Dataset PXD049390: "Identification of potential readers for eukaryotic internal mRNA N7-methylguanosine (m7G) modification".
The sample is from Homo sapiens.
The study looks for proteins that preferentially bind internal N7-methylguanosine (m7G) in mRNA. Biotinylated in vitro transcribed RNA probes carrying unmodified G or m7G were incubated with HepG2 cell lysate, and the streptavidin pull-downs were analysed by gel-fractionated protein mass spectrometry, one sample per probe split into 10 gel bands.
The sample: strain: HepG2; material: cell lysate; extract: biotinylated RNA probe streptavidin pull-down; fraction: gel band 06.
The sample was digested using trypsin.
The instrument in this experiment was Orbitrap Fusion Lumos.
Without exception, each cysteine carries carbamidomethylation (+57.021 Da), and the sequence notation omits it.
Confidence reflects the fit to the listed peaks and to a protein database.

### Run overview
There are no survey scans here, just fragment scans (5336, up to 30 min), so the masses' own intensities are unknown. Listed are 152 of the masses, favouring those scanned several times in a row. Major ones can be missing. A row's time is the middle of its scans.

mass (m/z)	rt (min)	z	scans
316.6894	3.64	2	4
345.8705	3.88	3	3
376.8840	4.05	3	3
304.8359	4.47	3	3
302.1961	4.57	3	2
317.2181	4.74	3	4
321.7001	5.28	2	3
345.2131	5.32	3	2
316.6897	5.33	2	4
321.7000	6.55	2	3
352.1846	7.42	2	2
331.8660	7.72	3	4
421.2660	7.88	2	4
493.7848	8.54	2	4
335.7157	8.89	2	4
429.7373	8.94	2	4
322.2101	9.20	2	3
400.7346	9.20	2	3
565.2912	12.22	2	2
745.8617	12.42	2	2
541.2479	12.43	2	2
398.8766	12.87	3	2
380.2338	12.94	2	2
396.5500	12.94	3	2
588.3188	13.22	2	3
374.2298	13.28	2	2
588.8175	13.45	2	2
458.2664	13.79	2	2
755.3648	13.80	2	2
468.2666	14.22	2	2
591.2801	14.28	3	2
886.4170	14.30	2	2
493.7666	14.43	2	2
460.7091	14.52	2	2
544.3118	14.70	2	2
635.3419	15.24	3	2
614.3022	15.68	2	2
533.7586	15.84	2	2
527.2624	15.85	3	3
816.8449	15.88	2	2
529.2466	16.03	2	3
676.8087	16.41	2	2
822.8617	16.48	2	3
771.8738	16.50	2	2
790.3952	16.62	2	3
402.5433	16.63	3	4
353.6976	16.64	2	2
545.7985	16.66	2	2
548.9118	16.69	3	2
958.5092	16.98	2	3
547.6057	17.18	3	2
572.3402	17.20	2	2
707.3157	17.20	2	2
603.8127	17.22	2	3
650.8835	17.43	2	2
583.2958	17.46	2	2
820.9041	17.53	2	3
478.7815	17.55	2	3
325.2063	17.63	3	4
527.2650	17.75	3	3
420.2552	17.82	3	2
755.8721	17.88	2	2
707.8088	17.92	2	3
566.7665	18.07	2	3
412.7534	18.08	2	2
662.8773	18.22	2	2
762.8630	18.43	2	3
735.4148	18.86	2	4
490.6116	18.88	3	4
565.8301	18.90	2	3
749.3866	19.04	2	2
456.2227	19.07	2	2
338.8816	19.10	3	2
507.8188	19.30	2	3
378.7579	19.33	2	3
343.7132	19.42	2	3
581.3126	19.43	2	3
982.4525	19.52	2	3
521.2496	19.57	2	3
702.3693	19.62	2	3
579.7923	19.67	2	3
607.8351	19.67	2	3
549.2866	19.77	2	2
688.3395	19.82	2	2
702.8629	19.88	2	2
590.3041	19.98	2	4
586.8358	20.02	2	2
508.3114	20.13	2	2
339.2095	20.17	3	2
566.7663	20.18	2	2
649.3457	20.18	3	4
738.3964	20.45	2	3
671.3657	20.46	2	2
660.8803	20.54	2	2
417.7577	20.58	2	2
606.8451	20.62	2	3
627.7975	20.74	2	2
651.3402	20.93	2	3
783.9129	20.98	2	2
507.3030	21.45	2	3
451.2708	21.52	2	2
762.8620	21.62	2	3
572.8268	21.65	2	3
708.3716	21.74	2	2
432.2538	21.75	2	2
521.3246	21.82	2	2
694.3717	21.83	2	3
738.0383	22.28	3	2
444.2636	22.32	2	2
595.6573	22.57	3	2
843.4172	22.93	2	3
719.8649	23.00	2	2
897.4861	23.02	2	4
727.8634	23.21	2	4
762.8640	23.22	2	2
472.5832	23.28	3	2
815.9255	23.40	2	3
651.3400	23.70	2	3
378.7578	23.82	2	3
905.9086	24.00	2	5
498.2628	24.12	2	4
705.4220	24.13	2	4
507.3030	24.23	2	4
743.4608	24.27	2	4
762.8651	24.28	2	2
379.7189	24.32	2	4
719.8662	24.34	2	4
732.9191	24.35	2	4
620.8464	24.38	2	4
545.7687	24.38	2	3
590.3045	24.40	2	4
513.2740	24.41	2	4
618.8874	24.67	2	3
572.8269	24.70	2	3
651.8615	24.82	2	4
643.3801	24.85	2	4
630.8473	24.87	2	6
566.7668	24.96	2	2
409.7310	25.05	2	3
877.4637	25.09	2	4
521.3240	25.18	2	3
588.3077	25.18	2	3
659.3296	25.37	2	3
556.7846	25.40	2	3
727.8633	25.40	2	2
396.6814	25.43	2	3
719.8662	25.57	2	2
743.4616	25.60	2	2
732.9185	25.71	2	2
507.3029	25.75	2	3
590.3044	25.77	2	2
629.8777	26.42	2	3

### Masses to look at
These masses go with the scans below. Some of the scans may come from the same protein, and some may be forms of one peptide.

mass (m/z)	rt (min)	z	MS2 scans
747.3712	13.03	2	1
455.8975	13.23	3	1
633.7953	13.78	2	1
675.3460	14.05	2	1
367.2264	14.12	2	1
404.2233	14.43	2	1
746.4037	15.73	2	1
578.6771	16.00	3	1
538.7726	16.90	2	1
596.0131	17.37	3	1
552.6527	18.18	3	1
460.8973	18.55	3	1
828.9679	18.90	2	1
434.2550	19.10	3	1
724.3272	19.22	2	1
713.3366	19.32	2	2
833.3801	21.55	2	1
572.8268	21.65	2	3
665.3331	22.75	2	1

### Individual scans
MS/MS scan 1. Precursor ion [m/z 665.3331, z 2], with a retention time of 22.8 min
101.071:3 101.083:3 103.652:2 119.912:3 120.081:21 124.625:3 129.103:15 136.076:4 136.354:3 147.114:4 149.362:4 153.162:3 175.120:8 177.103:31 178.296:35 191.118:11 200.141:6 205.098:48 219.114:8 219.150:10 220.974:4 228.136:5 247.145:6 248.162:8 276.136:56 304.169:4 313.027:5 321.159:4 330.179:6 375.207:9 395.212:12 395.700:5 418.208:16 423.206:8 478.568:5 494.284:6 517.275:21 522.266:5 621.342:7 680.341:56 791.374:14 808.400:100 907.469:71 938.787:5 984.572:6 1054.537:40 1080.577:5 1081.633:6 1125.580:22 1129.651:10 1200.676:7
Hits: {"GFAFVQYVNER": "99%"}
Fragment annotation: 101.071 Q immonium, 120.081 F immonium, 136.076 Y immonium, 175.120 y1, 177.103 a2, 191.118 int. FA-CO, 200.141 int. VQ-CO, 205.098 b2, 219.114 int. FA, 219.150 int. FV-CO, 228.136 int. VQ, 247.145 int. FV, 276.136 b3, 375.207 int. FVQ, 395.212 a4, 395.700 y6-H2O^2, 418.208 y3, 423.206 b4, 517.275 y4, 680.341 y5, 791.374 y6-NH3, 808.400 y6, 907.469 y7, 1054.537 y8, 1125.580 y9

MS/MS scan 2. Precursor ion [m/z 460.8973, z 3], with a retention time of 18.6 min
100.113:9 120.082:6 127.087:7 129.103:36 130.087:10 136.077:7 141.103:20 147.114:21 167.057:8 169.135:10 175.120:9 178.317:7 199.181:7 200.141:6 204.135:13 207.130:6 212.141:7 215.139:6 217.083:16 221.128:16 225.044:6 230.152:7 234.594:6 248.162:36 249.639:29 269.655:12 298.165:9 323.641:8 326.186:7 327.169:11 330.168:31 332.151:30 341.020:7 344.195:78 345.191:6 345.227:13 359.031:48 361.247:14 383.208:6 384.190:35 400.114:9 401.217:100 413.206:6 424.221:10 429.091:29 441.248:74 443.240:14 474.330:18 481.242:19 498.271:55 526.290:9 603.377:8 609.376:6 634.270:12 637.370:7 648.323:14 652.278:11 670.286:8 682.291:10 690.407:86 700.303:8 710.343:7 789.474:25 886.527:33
Hits: no reliable match

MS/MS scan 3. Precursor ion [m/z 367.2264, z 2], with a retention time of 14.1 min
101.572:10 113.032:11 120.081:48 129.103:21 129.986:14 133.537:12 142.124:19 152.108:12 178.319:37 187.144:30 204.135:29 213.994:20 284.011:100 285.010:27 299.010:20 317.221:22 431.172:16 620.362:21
Hits: {"LTTTIGK": "95%"}
Fragment annotation: 129.103 y1-H2O, 187.144 a2, 204.135 y2, 317.221 y3, 620.362 y6

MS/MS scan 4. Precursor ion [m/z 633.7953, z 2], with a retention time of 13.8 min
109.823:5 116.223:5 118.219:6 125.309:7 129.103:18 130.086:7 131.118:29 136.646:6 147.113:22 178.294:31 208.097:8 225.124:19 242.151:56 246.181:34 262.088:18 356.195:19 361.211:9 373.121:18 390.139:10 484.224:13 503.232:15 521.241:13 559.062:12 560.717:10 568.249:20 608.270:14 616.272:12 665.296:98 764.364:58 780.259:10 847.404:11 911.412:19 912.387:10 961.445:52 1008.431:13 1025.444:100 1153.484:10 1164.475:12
Hits: {"IQNM(ox)VGSCDVK": "99%"}
Fragment annotation: 129.103 y1-H2O, 130.086 y1-NH3, 147.113 y1, 225.124 b2-NH3, 242.151 b2, 246.181 y2, 262.088 int. NM(ox), 356.195 b3, 361.211 y3, 503.232 b4, 521.241 y4, 568.249 y10-H2O^2, 608.270 y5, 665.296 y6, 764.364 y7, 847.404 y8-CH4SO, 911.412 y8, 961.445 y9-CH4SO, 1008.431 y9-NH3, 1025.444 y9, 1153.484 y10

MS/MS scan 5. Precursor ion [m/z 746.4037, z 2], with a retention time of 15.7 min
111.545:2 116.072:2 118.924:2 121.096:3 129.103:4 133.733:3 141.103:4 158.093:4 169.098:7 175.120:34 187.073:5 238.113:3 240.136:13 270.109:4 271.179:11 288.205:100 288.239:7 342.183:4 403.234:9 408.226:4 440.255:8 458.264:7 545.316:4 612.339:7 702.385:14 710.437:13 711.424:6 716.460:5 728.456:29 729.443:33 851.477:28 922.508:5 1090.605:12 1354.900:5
Hits: no peptide assigned

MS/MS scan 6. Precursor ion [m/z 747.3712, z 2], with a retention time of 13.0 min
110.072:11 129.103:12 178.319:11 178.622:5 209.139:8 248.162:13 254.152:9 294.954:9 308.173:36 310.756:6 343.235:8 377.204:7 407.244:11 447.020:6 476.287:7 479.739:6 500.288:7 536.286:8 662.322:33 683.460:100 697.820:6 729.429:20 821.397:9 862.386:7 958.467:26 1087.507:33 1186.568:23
Hits: {"VAHVEHEETLSSR": "90%"}
Fragment annotation: 110.072 H immonium, 308.173 b3, 407.244 b4, 479.739 y8^2, 536.286 b5, 662.322 y11^2, 821.397 y7, 958.467 y8, 1087.507 y9, 1186.568 y10

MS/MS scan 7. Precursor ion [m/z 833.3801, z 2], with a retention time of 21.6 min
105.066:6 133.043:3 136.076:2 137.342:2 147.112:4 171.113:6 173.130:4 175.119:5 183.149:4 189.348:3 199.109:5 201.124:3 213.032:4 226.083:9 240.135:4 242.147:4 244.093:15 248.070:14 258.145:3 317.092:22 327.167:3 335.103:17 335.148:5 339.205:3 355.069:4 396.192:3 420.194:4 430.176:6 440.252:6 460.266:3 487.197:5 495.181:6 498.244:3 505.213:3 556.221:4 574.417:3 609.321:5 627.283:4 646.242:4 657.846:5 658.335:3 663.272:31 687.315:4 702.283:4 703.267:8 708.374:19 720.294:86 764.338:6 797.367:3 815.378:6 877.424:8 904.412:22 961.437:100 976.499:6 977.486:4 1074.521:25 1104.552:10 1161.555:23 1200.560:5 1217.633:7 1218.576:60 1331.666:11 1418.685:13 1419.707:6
Hits: {"SCSLGSLGALGPACCR": "99%"}
Fragment annotation: 133.043 C(cam) immonium, 171.113 int. LG, 173.130 int. SL-CO, 175.119 y1, 201.124 int. SL, 240.135 int. SLG-H2O, 248.070 b2, 258.145 int. SLG, 317.092 b3-H2O, 335.103 b3, 335.148 y2, 339.205 int. ALGP, 430.176 b4-H2O, 487.197 b5-H2O, 495.181 y3, 505.213 b5, 646.242 y5-NH3, 663.272 y5, 687.315 b7-H2O, 703.267 y6-NH3, 720.294 y6, 815.378 b9-H2O, 904.412 y8, 961.437 y9, 1074.521 y10, 1161.555 y11, 1200.560 y12-H2O, 1218.576 y12, 1331.666 y13, 1418.685 y14

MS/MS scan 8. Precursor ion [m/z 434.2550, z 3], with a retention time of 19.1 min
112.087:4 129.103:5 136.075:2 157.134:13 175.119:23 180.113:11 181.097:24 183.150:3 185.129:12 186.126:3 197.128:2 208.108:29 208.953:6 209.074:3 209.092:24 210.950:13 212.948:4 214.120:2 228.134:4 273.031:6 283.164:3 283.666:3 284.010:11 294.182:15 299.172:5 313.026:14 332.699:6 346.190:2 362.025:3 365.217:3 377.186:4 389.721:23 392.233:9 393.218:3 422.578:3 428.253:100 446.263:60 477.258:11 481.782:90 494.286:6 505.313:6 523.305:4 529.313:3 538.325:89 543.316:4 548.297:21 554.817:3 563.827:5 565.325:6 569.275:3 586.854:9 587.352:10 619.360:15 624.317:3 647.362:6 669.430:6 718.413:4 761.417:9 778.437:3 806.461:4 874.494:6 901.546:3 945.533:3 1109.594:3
Hits: {"QPLALNVAYRR": "99%"}
Fragment annotation: 112.087 R-NH3 immonium, 136.075 Y immonium, 157.134 int. LA-CO, 175.119 y1, 185.129 int. LA, 186.126 int. NV-CO, 208.108 b2-H2O, 209.092 b2-NH3, 214.120 int. NV, 228.134 int. LN, 283.164 y4^2, 299.172 int. ALN, 332.699 y5^2, 389.721 y6^2, 392.233 b4-H2O, 393.218 b4-NH3, 428.253 precursor-H2O^3, 446.263 y7^2, 477.258 y3-NH3, 481.782 y8^2, 494.286 y3, 505.313 b5-H2O, 538.325 y9^2, 548.297 y4-NH3, 554.817 b10-H2O^2, 563.827 b10^2, 565.325 y4, 586.854 y10^2, 587.352 y10^2 M+1, 619.360 b6-H2O, 647.362 y5-NH3, 761.417 y6-NH3, 778.437 y6, 874.494 y7-NH3, 945.533 y8-NH3

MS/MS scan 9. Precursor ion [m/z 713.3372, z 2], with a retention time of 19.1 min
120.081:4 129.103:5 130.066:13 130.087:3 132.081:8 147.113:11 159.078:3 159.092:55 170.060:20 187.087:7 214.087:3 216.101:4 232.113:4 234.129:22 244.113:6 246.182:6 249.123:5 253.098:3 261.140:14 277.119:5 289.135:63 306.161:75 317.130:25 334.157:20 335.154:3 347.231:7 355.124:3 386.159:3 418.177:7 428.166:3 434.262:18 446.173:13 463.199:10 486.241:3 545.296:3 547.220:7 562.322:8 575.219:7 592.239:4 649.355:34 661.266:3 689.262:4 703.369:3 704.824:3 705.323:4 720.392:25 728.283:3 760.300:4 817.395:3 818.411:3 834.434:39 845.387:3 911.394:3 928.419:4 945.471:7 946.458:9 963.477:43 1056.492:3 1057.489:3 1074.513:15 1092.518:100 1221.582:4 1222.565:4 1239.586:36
Hits: {"WFEENASQSTVK": "99%"}
Fragment annotation: 120.081 F immonium, 129.103 y1-H2O, 130.087 y1-NH3, 147.113 y1, 159.078 int. AS, 159.092 W immonium, 216.101 int. SQ, 246.182 y2, 249.123 int. FE-CO, 277.119 int. FE, 306.161 a2, 334.157 b2, 347.231 y3, 434.262 y4, 463.199 b3, 545.296 y5-NH3, 562.322 y5, 592.239 b4, 649.355 y6, 689.262 b5-NH3, 703.369 y7-NH3, 704.824 precursor-NH3^2, 705.323 precursor-NH3^2 M+1, 720.392 y7, 760.300 b6-NH3, 834.434 y8, 945.471 y9-H2O, 946.458 y9-NH3, 963.477 y9, 1074.513 y10-H2O, 1092.518 y10, 1221.582 y11-H2O, 1222.565 y11-NH3, 1239.586 y11

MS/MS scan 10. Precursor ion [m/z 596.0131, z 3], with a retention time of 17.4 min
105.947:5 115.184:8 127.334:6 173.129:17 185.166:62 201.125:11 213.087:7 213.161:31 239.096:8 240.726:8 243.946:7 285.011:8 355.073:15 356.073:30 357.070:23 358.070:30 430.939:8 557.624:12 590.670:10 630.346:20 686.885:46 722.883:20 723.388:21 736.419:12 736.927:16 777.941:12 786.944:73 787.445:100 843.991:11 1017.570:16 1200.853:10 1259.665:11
Hits: no reliable match

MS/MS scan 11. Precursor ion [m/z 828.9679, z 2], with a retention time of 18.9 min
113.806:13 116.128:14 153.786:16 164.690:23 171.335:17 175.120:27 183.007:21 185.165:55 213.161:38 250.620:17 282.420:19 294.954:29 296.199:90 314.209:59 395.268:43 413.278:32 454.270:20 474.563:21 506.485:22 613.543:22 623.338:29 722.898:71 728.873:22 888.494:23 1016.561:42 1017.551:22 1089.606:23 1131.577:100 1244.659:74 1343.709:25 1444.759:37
Hits: {"VLTVIN(deam)QTQKENLR": "80%", "VLTVINQ(deam)TQKENLR": "20%"}
Same sequence; the site is what is uncertain.
Fragment annotation (best match): 175.120 y1, 185.165 a2, 213.161 b2, 296.199 b3-H2O, 314.209 b3, 395.268 b4-H2O, 413.278 b4, 722.898 y12^2, 888.494 y7, 1016.561 y8, 1131.577 y9, 1244.659 y10, 1343.709 y11, 1444.759 y12

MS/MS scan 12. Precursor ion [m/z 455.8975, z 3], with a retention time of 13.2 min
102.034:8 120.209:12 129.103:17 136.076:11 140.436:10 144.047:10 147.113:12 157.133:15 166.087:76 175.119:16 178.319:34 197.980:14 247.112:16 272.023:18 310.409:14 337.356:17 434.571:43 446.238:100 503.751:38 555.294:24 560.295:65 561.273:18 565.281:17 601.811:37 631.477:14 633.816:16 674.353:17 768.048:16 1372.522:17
Hits: {"VM(ox)ITTSRDPSSR": "99%"}
Fragment annotation: 166.087 y3-H2O^2, 175.119 y1, 247.112 b2, 434.571 precursor-CH4SO^3, 446.238 y4, 503.751 y9^2, 560.295 y10^2, 561.273 y5, 601.811 y11-CH4SO^2, 633.816 y11^2

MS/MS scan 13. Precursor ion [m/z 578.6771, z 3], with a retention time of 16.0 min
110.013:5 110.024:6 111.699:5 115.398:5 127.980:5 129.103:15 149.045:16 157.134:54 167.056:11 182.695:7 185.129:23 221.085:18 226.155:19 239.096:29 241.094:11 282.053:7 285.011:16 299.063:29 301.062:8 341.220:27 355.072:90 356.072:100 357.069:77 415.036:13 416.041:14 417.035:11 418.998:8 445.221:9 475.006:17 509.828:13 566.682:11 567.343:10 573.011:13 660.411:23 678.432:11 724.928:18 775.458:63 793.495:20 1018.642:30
Hits: {"ALTESTLPKPVQKPPK": "90%"}
Fragment annotation: 129.103 y1-H2O, 157.134 a2, 185.129 b2, 226.155 y2-H2O, 341.220 y3, 509.828 y9^2, 573.011 precursor-NH3^3, 660.411 y12^2, 678.432 int. PKPVQK, 724.928 y13^2, 775.458 y14^2, 793.495 y7, 1018.642 y9

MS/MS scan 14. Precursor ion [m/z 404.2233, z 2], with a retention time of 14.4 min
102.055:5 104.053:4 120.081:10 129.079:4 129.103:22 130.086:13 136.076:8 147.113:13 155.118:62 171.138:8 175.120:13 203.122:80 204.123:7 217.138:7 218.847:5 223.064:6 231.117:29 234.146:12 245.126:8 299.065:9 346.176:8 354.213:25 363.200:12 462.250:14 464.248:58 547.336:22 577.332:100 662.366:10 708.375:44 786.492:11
Hits: {"VMITTSR": "99%"}
Fragment annotation: 104.053 M immonium, 175.120 y1, 203.122 a2, 204.123 a2 M+1, 231.117 b2, 245.126 y2-NH3, 346.176 y3-NH3, 363.200 y3, 464.248 y4, 577.332 y5, 708.375 y6

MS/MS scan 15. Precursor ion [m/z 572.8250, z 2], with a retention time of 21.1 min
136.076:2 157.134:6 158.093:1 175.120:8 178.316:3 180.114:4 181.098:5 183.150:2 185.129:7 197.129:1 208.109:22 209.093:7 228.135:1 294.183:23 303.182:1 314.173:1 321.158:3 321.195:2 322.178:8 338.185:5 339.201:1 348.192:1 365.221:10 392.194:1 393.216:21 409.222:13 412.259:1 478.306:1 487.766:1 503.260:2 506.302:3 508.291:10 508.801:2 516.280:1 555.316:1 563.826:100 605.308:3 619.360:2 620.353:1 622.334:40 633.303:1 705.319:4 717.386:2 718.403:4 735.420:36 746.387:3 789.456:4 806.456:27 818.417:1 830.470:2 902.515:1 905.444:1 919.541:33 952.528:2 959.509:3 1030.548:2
Relative to scan 8, the neutral mass is about 156.11 Da lighter. The peaks in common include scan 8's y1. Shifted by that mass, divided by the ion's charge: that scan's y3 to 338.185 (y2 here), y4 to 409.222 (y3 here), y6 to 622.334 (y5 here), y10^2 to 508.801 (y9^2 here).
Hits: {"QPLALNVAYR": "99%"}
Fragment annotation: 136.076 Y immonium, 157.134 int. LA-CO, 158.093 y1-NH3, 175.120 y1, 185.129 int. LA, 208.109 b2-H2O, 209.093 b2-NH3, 228.135 int. LN, 321.158 y2-NH3, 321.195 b3-H2O, 322.178 b3-NH3, 338.185 y2, 339.201 b3, 392.194 y3-NH3, 393.216 b4-NH3, 409.222 y3, 412.259 int. LALN, 506.302 b5-NH3, 508.291 y4, 508.801 y9^2, 563.826 precursor-H2O^2, 605.308 y5-NH3, 619.360 b6-H2O, 622.334 y5, 735.420 y6, 806.456 y7, 902.515 y8-NH3, 919.541 y8, 952.528 b9-H2O

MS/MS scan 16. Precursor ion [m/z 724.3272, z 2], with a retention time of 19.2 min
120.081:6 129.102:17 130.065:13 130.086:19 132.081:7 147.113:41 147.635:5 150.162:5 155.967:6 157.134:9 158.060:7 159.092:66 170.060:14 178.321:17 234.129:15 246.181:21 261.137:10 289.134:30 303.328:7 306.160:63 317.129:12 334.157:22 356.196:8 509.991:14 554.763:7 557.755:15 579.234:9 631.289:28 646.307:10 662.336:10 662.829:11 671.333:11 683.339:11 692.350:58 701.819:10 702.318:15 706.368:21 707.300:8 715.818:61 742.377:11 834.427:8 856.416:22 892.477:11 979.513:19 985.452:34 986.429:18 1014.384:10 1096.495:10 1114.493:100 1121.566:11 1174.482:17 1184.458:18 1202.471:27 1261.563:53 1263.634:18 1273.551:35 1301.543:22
Hits: no peptide assigned

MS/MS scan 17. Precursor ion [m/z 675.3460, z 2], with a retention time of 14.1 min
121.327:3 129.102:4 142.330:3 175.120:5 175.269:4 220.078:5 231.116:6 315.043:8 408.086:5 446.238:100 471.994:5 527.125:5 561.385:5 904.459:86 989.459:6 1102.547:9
Relative to scan 12, the neutral mass is about 15.99 Da lighter. Shared peaks include that scan's y1 and y4. Moved by the same mass: that scan's b2 to 231.116.
Hits: {"VMITTSRDPSSR": "90%"}
Fragment annotation: 175.120 y1, 231.116 b2, 446.238 y4, 904.459 b8, 989.459 y9-NH3, 1102.547 y10-NH3

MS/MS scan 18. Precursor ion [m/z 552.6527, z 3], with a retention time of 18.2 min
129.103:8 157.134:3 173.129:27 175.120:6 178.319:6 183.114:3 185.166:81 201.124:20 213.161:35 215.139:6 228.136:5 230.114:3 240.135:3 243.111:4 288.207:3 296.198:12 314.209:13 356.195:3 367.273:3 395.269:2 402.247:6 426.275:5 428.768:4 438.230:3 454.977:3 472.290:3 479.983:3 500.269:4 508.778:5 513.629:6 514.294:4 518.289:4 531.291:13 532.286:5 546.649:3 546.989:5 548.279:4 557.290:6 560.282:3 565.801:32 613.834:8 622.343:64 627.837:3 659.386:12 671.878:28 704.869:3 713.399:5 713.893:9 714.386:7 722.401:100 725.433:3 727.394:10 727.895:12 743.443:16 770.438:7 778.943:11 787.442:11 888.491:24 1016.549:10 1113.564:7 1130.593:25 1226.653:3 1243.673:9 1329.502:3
Hits: {"VLTVINQTQKENLR": "99%"}
Fragment annotation: 173.129 int. TV-CO, 175.120 y1, 183.114 int. TV-H2O, 185.166 a2, 201.124 int. TV, 213.161 b2, 215.139 int. LT, 228.136 int. IN, 230.114 int. QT, 243.111 int. NQ, 288.207 y2, 296.198 b3-H2O, 314.209 b3, 356.195 int. INQ, 395.269 b4-H2O, 402.247 y3, 500.269 y8-NH3^2, 508.778 y8^2, 531.291 y4, 546.649 precursor-H2O^3, 557.290 y9-NH3^2, 565.801 y9^2, 613.834 y10-NH3^2, 622.343 y10^2, 659.386 y5, 671.878 y11^2, 713.399 y12-H2O^2, 713.893 y12-NH3^2, 722.401 y12^2, 770.438 y13-NH3^2, 778.943 y13^2, 787.442 y6, 888.491 y7, 1016.549 y8, 1113.564 y9-NH3, 1130.593 y9, 1226.653 y10-NH3, 1243.673 y10

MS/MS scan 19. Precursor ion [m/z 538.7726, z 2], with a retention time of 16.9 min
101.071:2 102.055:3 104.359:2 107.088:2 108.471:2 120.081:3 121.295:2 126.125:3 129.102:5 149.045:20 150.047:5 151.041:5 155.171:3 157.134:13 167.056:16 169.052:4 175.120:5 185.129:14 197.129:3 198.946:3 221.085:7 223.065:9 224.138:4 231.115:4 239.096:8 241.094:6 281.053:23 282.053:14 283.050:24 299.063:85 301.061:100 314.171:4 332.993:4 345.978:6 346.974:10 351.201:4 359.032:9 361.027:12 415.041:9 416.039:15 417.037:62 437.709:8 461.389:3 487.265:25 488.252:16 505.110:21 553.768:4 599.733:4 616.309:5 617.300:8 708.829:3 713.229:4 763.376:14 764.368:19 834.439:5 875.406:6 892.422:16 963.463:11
Hits: {"LAQ(deam)FEPSQR": "98%"}
Fragment annotation: 101.071 Q immonium, 102.055 E immonium, 120.081 F immonium, 157.134 a2, 175.120 y1, 185.129 b2, 314.171 b3, 437.709 y7-H2O^2, 487.265 y4, 616.309 y5, 763.376 y6, 892.422 y7, 963.463 y8

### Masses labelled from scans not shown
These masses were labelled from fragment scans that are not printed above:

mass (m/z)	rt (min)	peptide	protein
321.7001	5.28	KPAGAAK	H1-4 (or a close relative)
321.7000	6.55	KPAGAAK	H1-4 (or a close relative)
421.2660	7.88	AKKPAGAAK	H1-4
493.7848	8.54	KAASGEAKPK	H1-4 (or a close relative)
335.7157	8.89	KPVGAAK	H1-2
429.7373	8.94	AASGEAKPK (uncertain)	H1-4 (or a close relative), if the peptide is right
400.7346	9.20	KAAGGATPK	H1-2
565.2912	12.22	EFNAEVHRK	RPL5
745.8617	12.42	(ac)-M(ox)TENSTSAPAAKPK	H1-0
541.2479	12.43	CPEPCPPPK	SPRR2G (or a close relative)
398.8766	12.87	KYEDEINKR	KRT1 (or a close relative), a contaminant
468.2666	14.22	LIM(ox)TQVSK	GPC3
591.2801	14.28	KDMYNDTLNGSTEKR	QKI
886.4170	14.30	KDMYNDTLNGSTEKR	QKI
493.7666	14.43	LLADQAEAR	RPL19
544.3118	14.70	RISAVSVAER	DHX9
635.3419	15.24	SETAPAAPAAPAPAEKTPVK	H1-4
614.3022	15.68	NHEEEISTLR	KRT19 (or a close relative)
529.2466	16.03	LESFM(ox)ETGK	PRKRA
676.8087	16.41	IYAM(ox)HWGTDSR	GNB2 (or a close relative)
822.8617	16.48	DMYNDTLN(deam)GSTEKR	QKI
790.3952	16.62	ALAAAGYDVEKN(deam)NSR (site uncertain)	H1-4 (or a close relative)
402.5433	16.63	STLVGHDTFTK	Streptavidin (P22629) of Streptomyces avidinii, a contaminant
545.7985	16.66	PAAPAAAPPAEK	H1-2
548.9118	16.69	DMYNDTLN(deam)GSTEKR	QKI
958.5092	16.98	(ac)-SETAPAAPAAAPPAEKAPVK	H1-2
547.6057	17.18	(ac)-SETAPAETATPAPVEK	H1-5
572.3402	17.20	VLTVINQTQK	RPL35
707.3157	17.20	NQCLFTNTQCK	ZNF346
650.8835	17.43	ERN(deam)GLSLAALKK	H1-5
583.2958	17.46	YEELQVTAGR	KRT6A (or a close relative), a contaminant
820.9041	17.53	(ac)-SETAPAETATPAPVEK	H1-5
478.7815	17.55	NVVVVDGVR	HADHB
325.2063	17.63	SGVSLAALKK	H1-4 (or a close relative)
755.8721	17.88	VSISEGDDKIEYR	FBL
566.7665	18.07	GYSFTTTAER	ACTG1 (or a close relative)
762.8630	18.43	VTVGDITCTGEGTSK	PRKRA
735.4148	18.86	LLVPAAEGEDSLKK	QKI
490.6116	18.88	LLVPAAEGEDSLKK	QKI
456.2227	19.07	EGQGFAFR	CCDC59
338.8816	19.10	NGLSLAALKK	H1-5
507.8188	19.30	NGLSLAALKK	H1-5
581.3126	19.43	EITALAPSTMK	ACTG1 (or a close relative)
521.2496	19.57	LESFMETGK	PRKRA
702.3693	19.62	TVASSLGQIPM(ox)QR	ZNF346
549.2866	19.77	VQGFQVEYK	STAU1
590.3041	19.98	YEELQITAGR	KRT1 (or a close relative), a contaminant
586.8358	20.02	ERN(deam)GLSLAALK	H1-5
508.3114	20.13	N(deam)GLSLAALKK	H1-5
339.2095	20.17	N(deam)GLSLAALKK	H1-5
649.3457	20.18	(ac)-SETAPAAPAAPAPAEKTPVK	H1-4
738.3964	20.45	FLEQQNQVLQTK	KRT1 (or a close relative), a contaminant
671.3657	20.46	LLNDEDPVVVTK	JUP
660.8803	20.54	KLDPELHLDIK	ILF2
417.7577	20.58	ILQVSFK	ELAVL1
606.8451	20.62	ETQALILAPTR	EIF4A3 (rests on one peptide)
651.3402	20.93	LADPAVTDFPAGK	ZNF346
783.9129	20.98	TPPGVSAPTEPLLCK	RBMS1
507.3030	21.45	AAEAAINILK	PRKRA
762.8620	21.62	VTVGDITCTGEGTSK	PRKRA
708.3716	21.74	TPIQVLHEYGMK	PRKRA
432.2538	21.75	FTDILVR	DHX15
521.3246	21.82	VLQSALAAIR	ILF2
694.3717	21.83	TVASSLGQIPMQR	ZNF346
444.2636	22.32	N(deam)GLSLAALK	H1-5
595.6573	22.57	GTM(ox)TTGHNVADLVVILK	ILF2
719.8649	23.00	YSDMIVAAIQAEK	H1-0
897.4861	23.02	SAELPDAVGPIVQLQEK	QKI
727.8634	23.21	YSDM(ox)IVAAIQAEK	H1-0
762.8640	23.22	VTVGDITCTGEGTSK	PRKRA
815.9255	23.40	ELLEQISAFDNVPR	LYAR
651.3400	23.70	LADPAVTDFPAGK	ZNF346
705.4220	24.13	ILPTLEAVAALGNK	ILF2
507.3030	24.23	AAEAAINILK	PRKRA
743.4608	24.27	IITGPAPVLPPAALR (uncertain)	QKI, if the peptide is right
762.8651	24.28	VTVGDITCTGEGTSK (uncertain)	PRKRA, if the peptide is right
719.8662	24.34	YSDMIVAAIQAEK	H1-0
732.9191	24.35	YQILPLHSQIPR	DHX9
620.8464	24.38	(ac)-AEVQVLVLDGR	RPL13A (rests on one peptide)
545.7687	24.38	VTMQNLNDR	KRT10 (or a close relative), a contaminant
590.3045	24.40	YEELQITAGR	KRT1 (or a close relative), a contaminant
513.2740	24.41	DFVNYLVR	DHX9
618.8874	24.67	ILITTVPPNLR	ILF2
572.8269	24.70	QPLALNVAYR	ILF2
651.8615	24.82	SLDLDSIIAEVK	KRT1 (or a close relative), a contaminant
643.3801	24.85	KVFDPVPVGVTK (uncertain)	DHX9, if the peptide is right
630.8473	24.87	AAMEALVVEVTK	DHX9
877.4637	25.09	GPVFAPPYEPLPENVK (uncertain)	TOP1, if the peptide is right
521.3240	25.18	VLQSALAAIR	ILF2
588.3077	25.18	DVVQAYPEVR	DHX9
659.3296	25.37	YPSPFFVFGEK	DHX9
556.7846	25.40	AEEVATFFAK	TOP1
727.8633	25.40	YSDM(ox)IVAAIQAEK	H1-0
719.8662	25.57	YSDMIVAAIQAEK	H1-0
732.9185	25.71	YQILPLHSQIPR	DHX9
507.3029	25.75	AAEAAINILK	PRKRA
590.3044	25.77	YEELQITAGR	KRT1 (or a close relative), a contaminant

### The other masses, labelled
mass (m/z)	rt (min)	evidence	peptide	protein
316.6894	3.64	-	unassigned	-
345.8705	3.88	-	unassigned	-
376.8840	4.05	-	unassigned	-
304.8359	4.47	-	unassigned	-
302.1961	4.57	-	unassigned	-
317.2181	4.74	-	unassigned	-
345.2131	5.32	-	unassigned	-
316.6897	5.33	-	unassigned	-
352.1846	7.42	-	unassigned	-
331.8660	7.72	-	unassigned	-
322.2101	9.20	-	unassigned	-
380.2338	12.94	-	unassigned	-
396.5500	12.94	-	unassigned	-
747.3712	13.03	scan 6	VAHVEHEETLSSR	GPC3
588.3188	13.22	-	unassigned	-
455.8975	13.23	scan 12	VM(ox)ITTSRDPSSR	IMP4
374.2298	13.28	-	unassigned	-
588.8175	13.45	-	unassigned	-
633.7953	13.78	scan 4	IQNM(ox)VGSCDVK	TBP
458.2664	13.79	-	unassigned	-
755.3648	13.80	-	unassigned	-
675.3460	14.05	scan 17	VMITTSRDPSSR	IMP4
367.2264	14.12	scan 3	LTTTIGK	GPC3 (or a close relative)
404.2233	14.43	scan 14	VMITTSR	IMP4
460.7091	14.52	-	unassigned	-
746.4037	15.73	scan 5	unassigned	-
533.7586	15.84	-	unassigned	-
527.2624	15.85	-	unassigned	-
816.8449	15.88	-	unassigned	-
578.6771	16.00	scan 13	ALTESTLPKPVQKPPK	STAU2
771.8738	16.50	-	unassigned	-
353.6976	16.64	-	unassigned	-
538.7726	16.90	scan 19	LAQ(deam)FEPSQR	DHX9
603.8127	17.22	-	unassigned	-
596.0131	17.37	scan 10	unassigned	-
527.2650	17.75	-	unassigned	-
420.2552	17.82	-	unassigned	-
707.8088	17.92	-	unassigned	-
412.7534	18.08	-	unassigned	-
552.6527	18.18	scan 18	VLTVINQTQKENLR	RPL35
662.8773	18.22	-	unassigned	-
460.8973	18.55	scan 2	unassigned	-
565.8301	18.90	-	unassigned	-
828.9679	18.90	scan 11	VLTVIN(deam)QTQKENLR (site uncertain)	RPL35
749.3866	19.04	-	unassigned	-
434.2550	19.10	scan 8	QPLALNVAYRR	ILF2
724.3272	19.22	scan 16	unassigned	-
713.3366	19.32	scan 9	WFEENASQSTVK	ILF2
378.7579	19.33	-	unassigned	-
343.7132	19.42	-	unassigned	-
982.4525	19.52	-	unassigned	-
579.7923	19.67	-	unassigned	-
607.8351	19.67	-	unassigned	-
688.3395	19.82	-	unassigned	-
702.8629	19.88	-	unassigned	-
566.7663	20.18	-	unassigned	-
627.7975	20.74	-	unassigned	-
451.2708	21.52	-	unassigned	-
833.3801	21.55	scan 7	SCSLGSLGALGPACCR	TARBP2
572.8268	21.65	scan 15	QPLALNVAYR	ILF2
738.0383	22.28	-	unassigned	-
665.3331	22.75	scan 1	GFAFVQYVNER	HNRNPC
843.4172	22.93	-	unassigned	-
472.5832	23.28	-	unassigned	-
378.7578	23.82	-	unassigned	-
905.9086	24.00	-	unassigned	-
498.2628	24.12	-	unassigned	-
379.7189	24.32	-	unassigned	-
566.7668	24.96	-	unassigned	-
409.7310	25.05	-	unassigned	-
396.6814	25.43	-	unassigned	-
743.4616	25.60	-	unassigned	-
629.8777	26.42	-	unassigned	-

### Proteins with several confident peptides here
- Scans 3 and 6: 2 peptides of Glypican-3 (GPC3, P51654). These scans cover residues 341-347 and 375-387 of its 580 residues. 1 of the peptides could also come from a close relative.
- Scans 8, 9 and 15: 3 peptides of Interleukin enhancer-binding factor 2 (ILF2, Q12905). These scans cover residues 210-221 and 260-270 of its 390 residues.
- Scans 12, 14 and 17: 2 peptides of U3 small nucleolar ribonucleoprotein protein IMP4 (IMP4, Q96G21). These scans cover residues 85-96 of its 291 residues.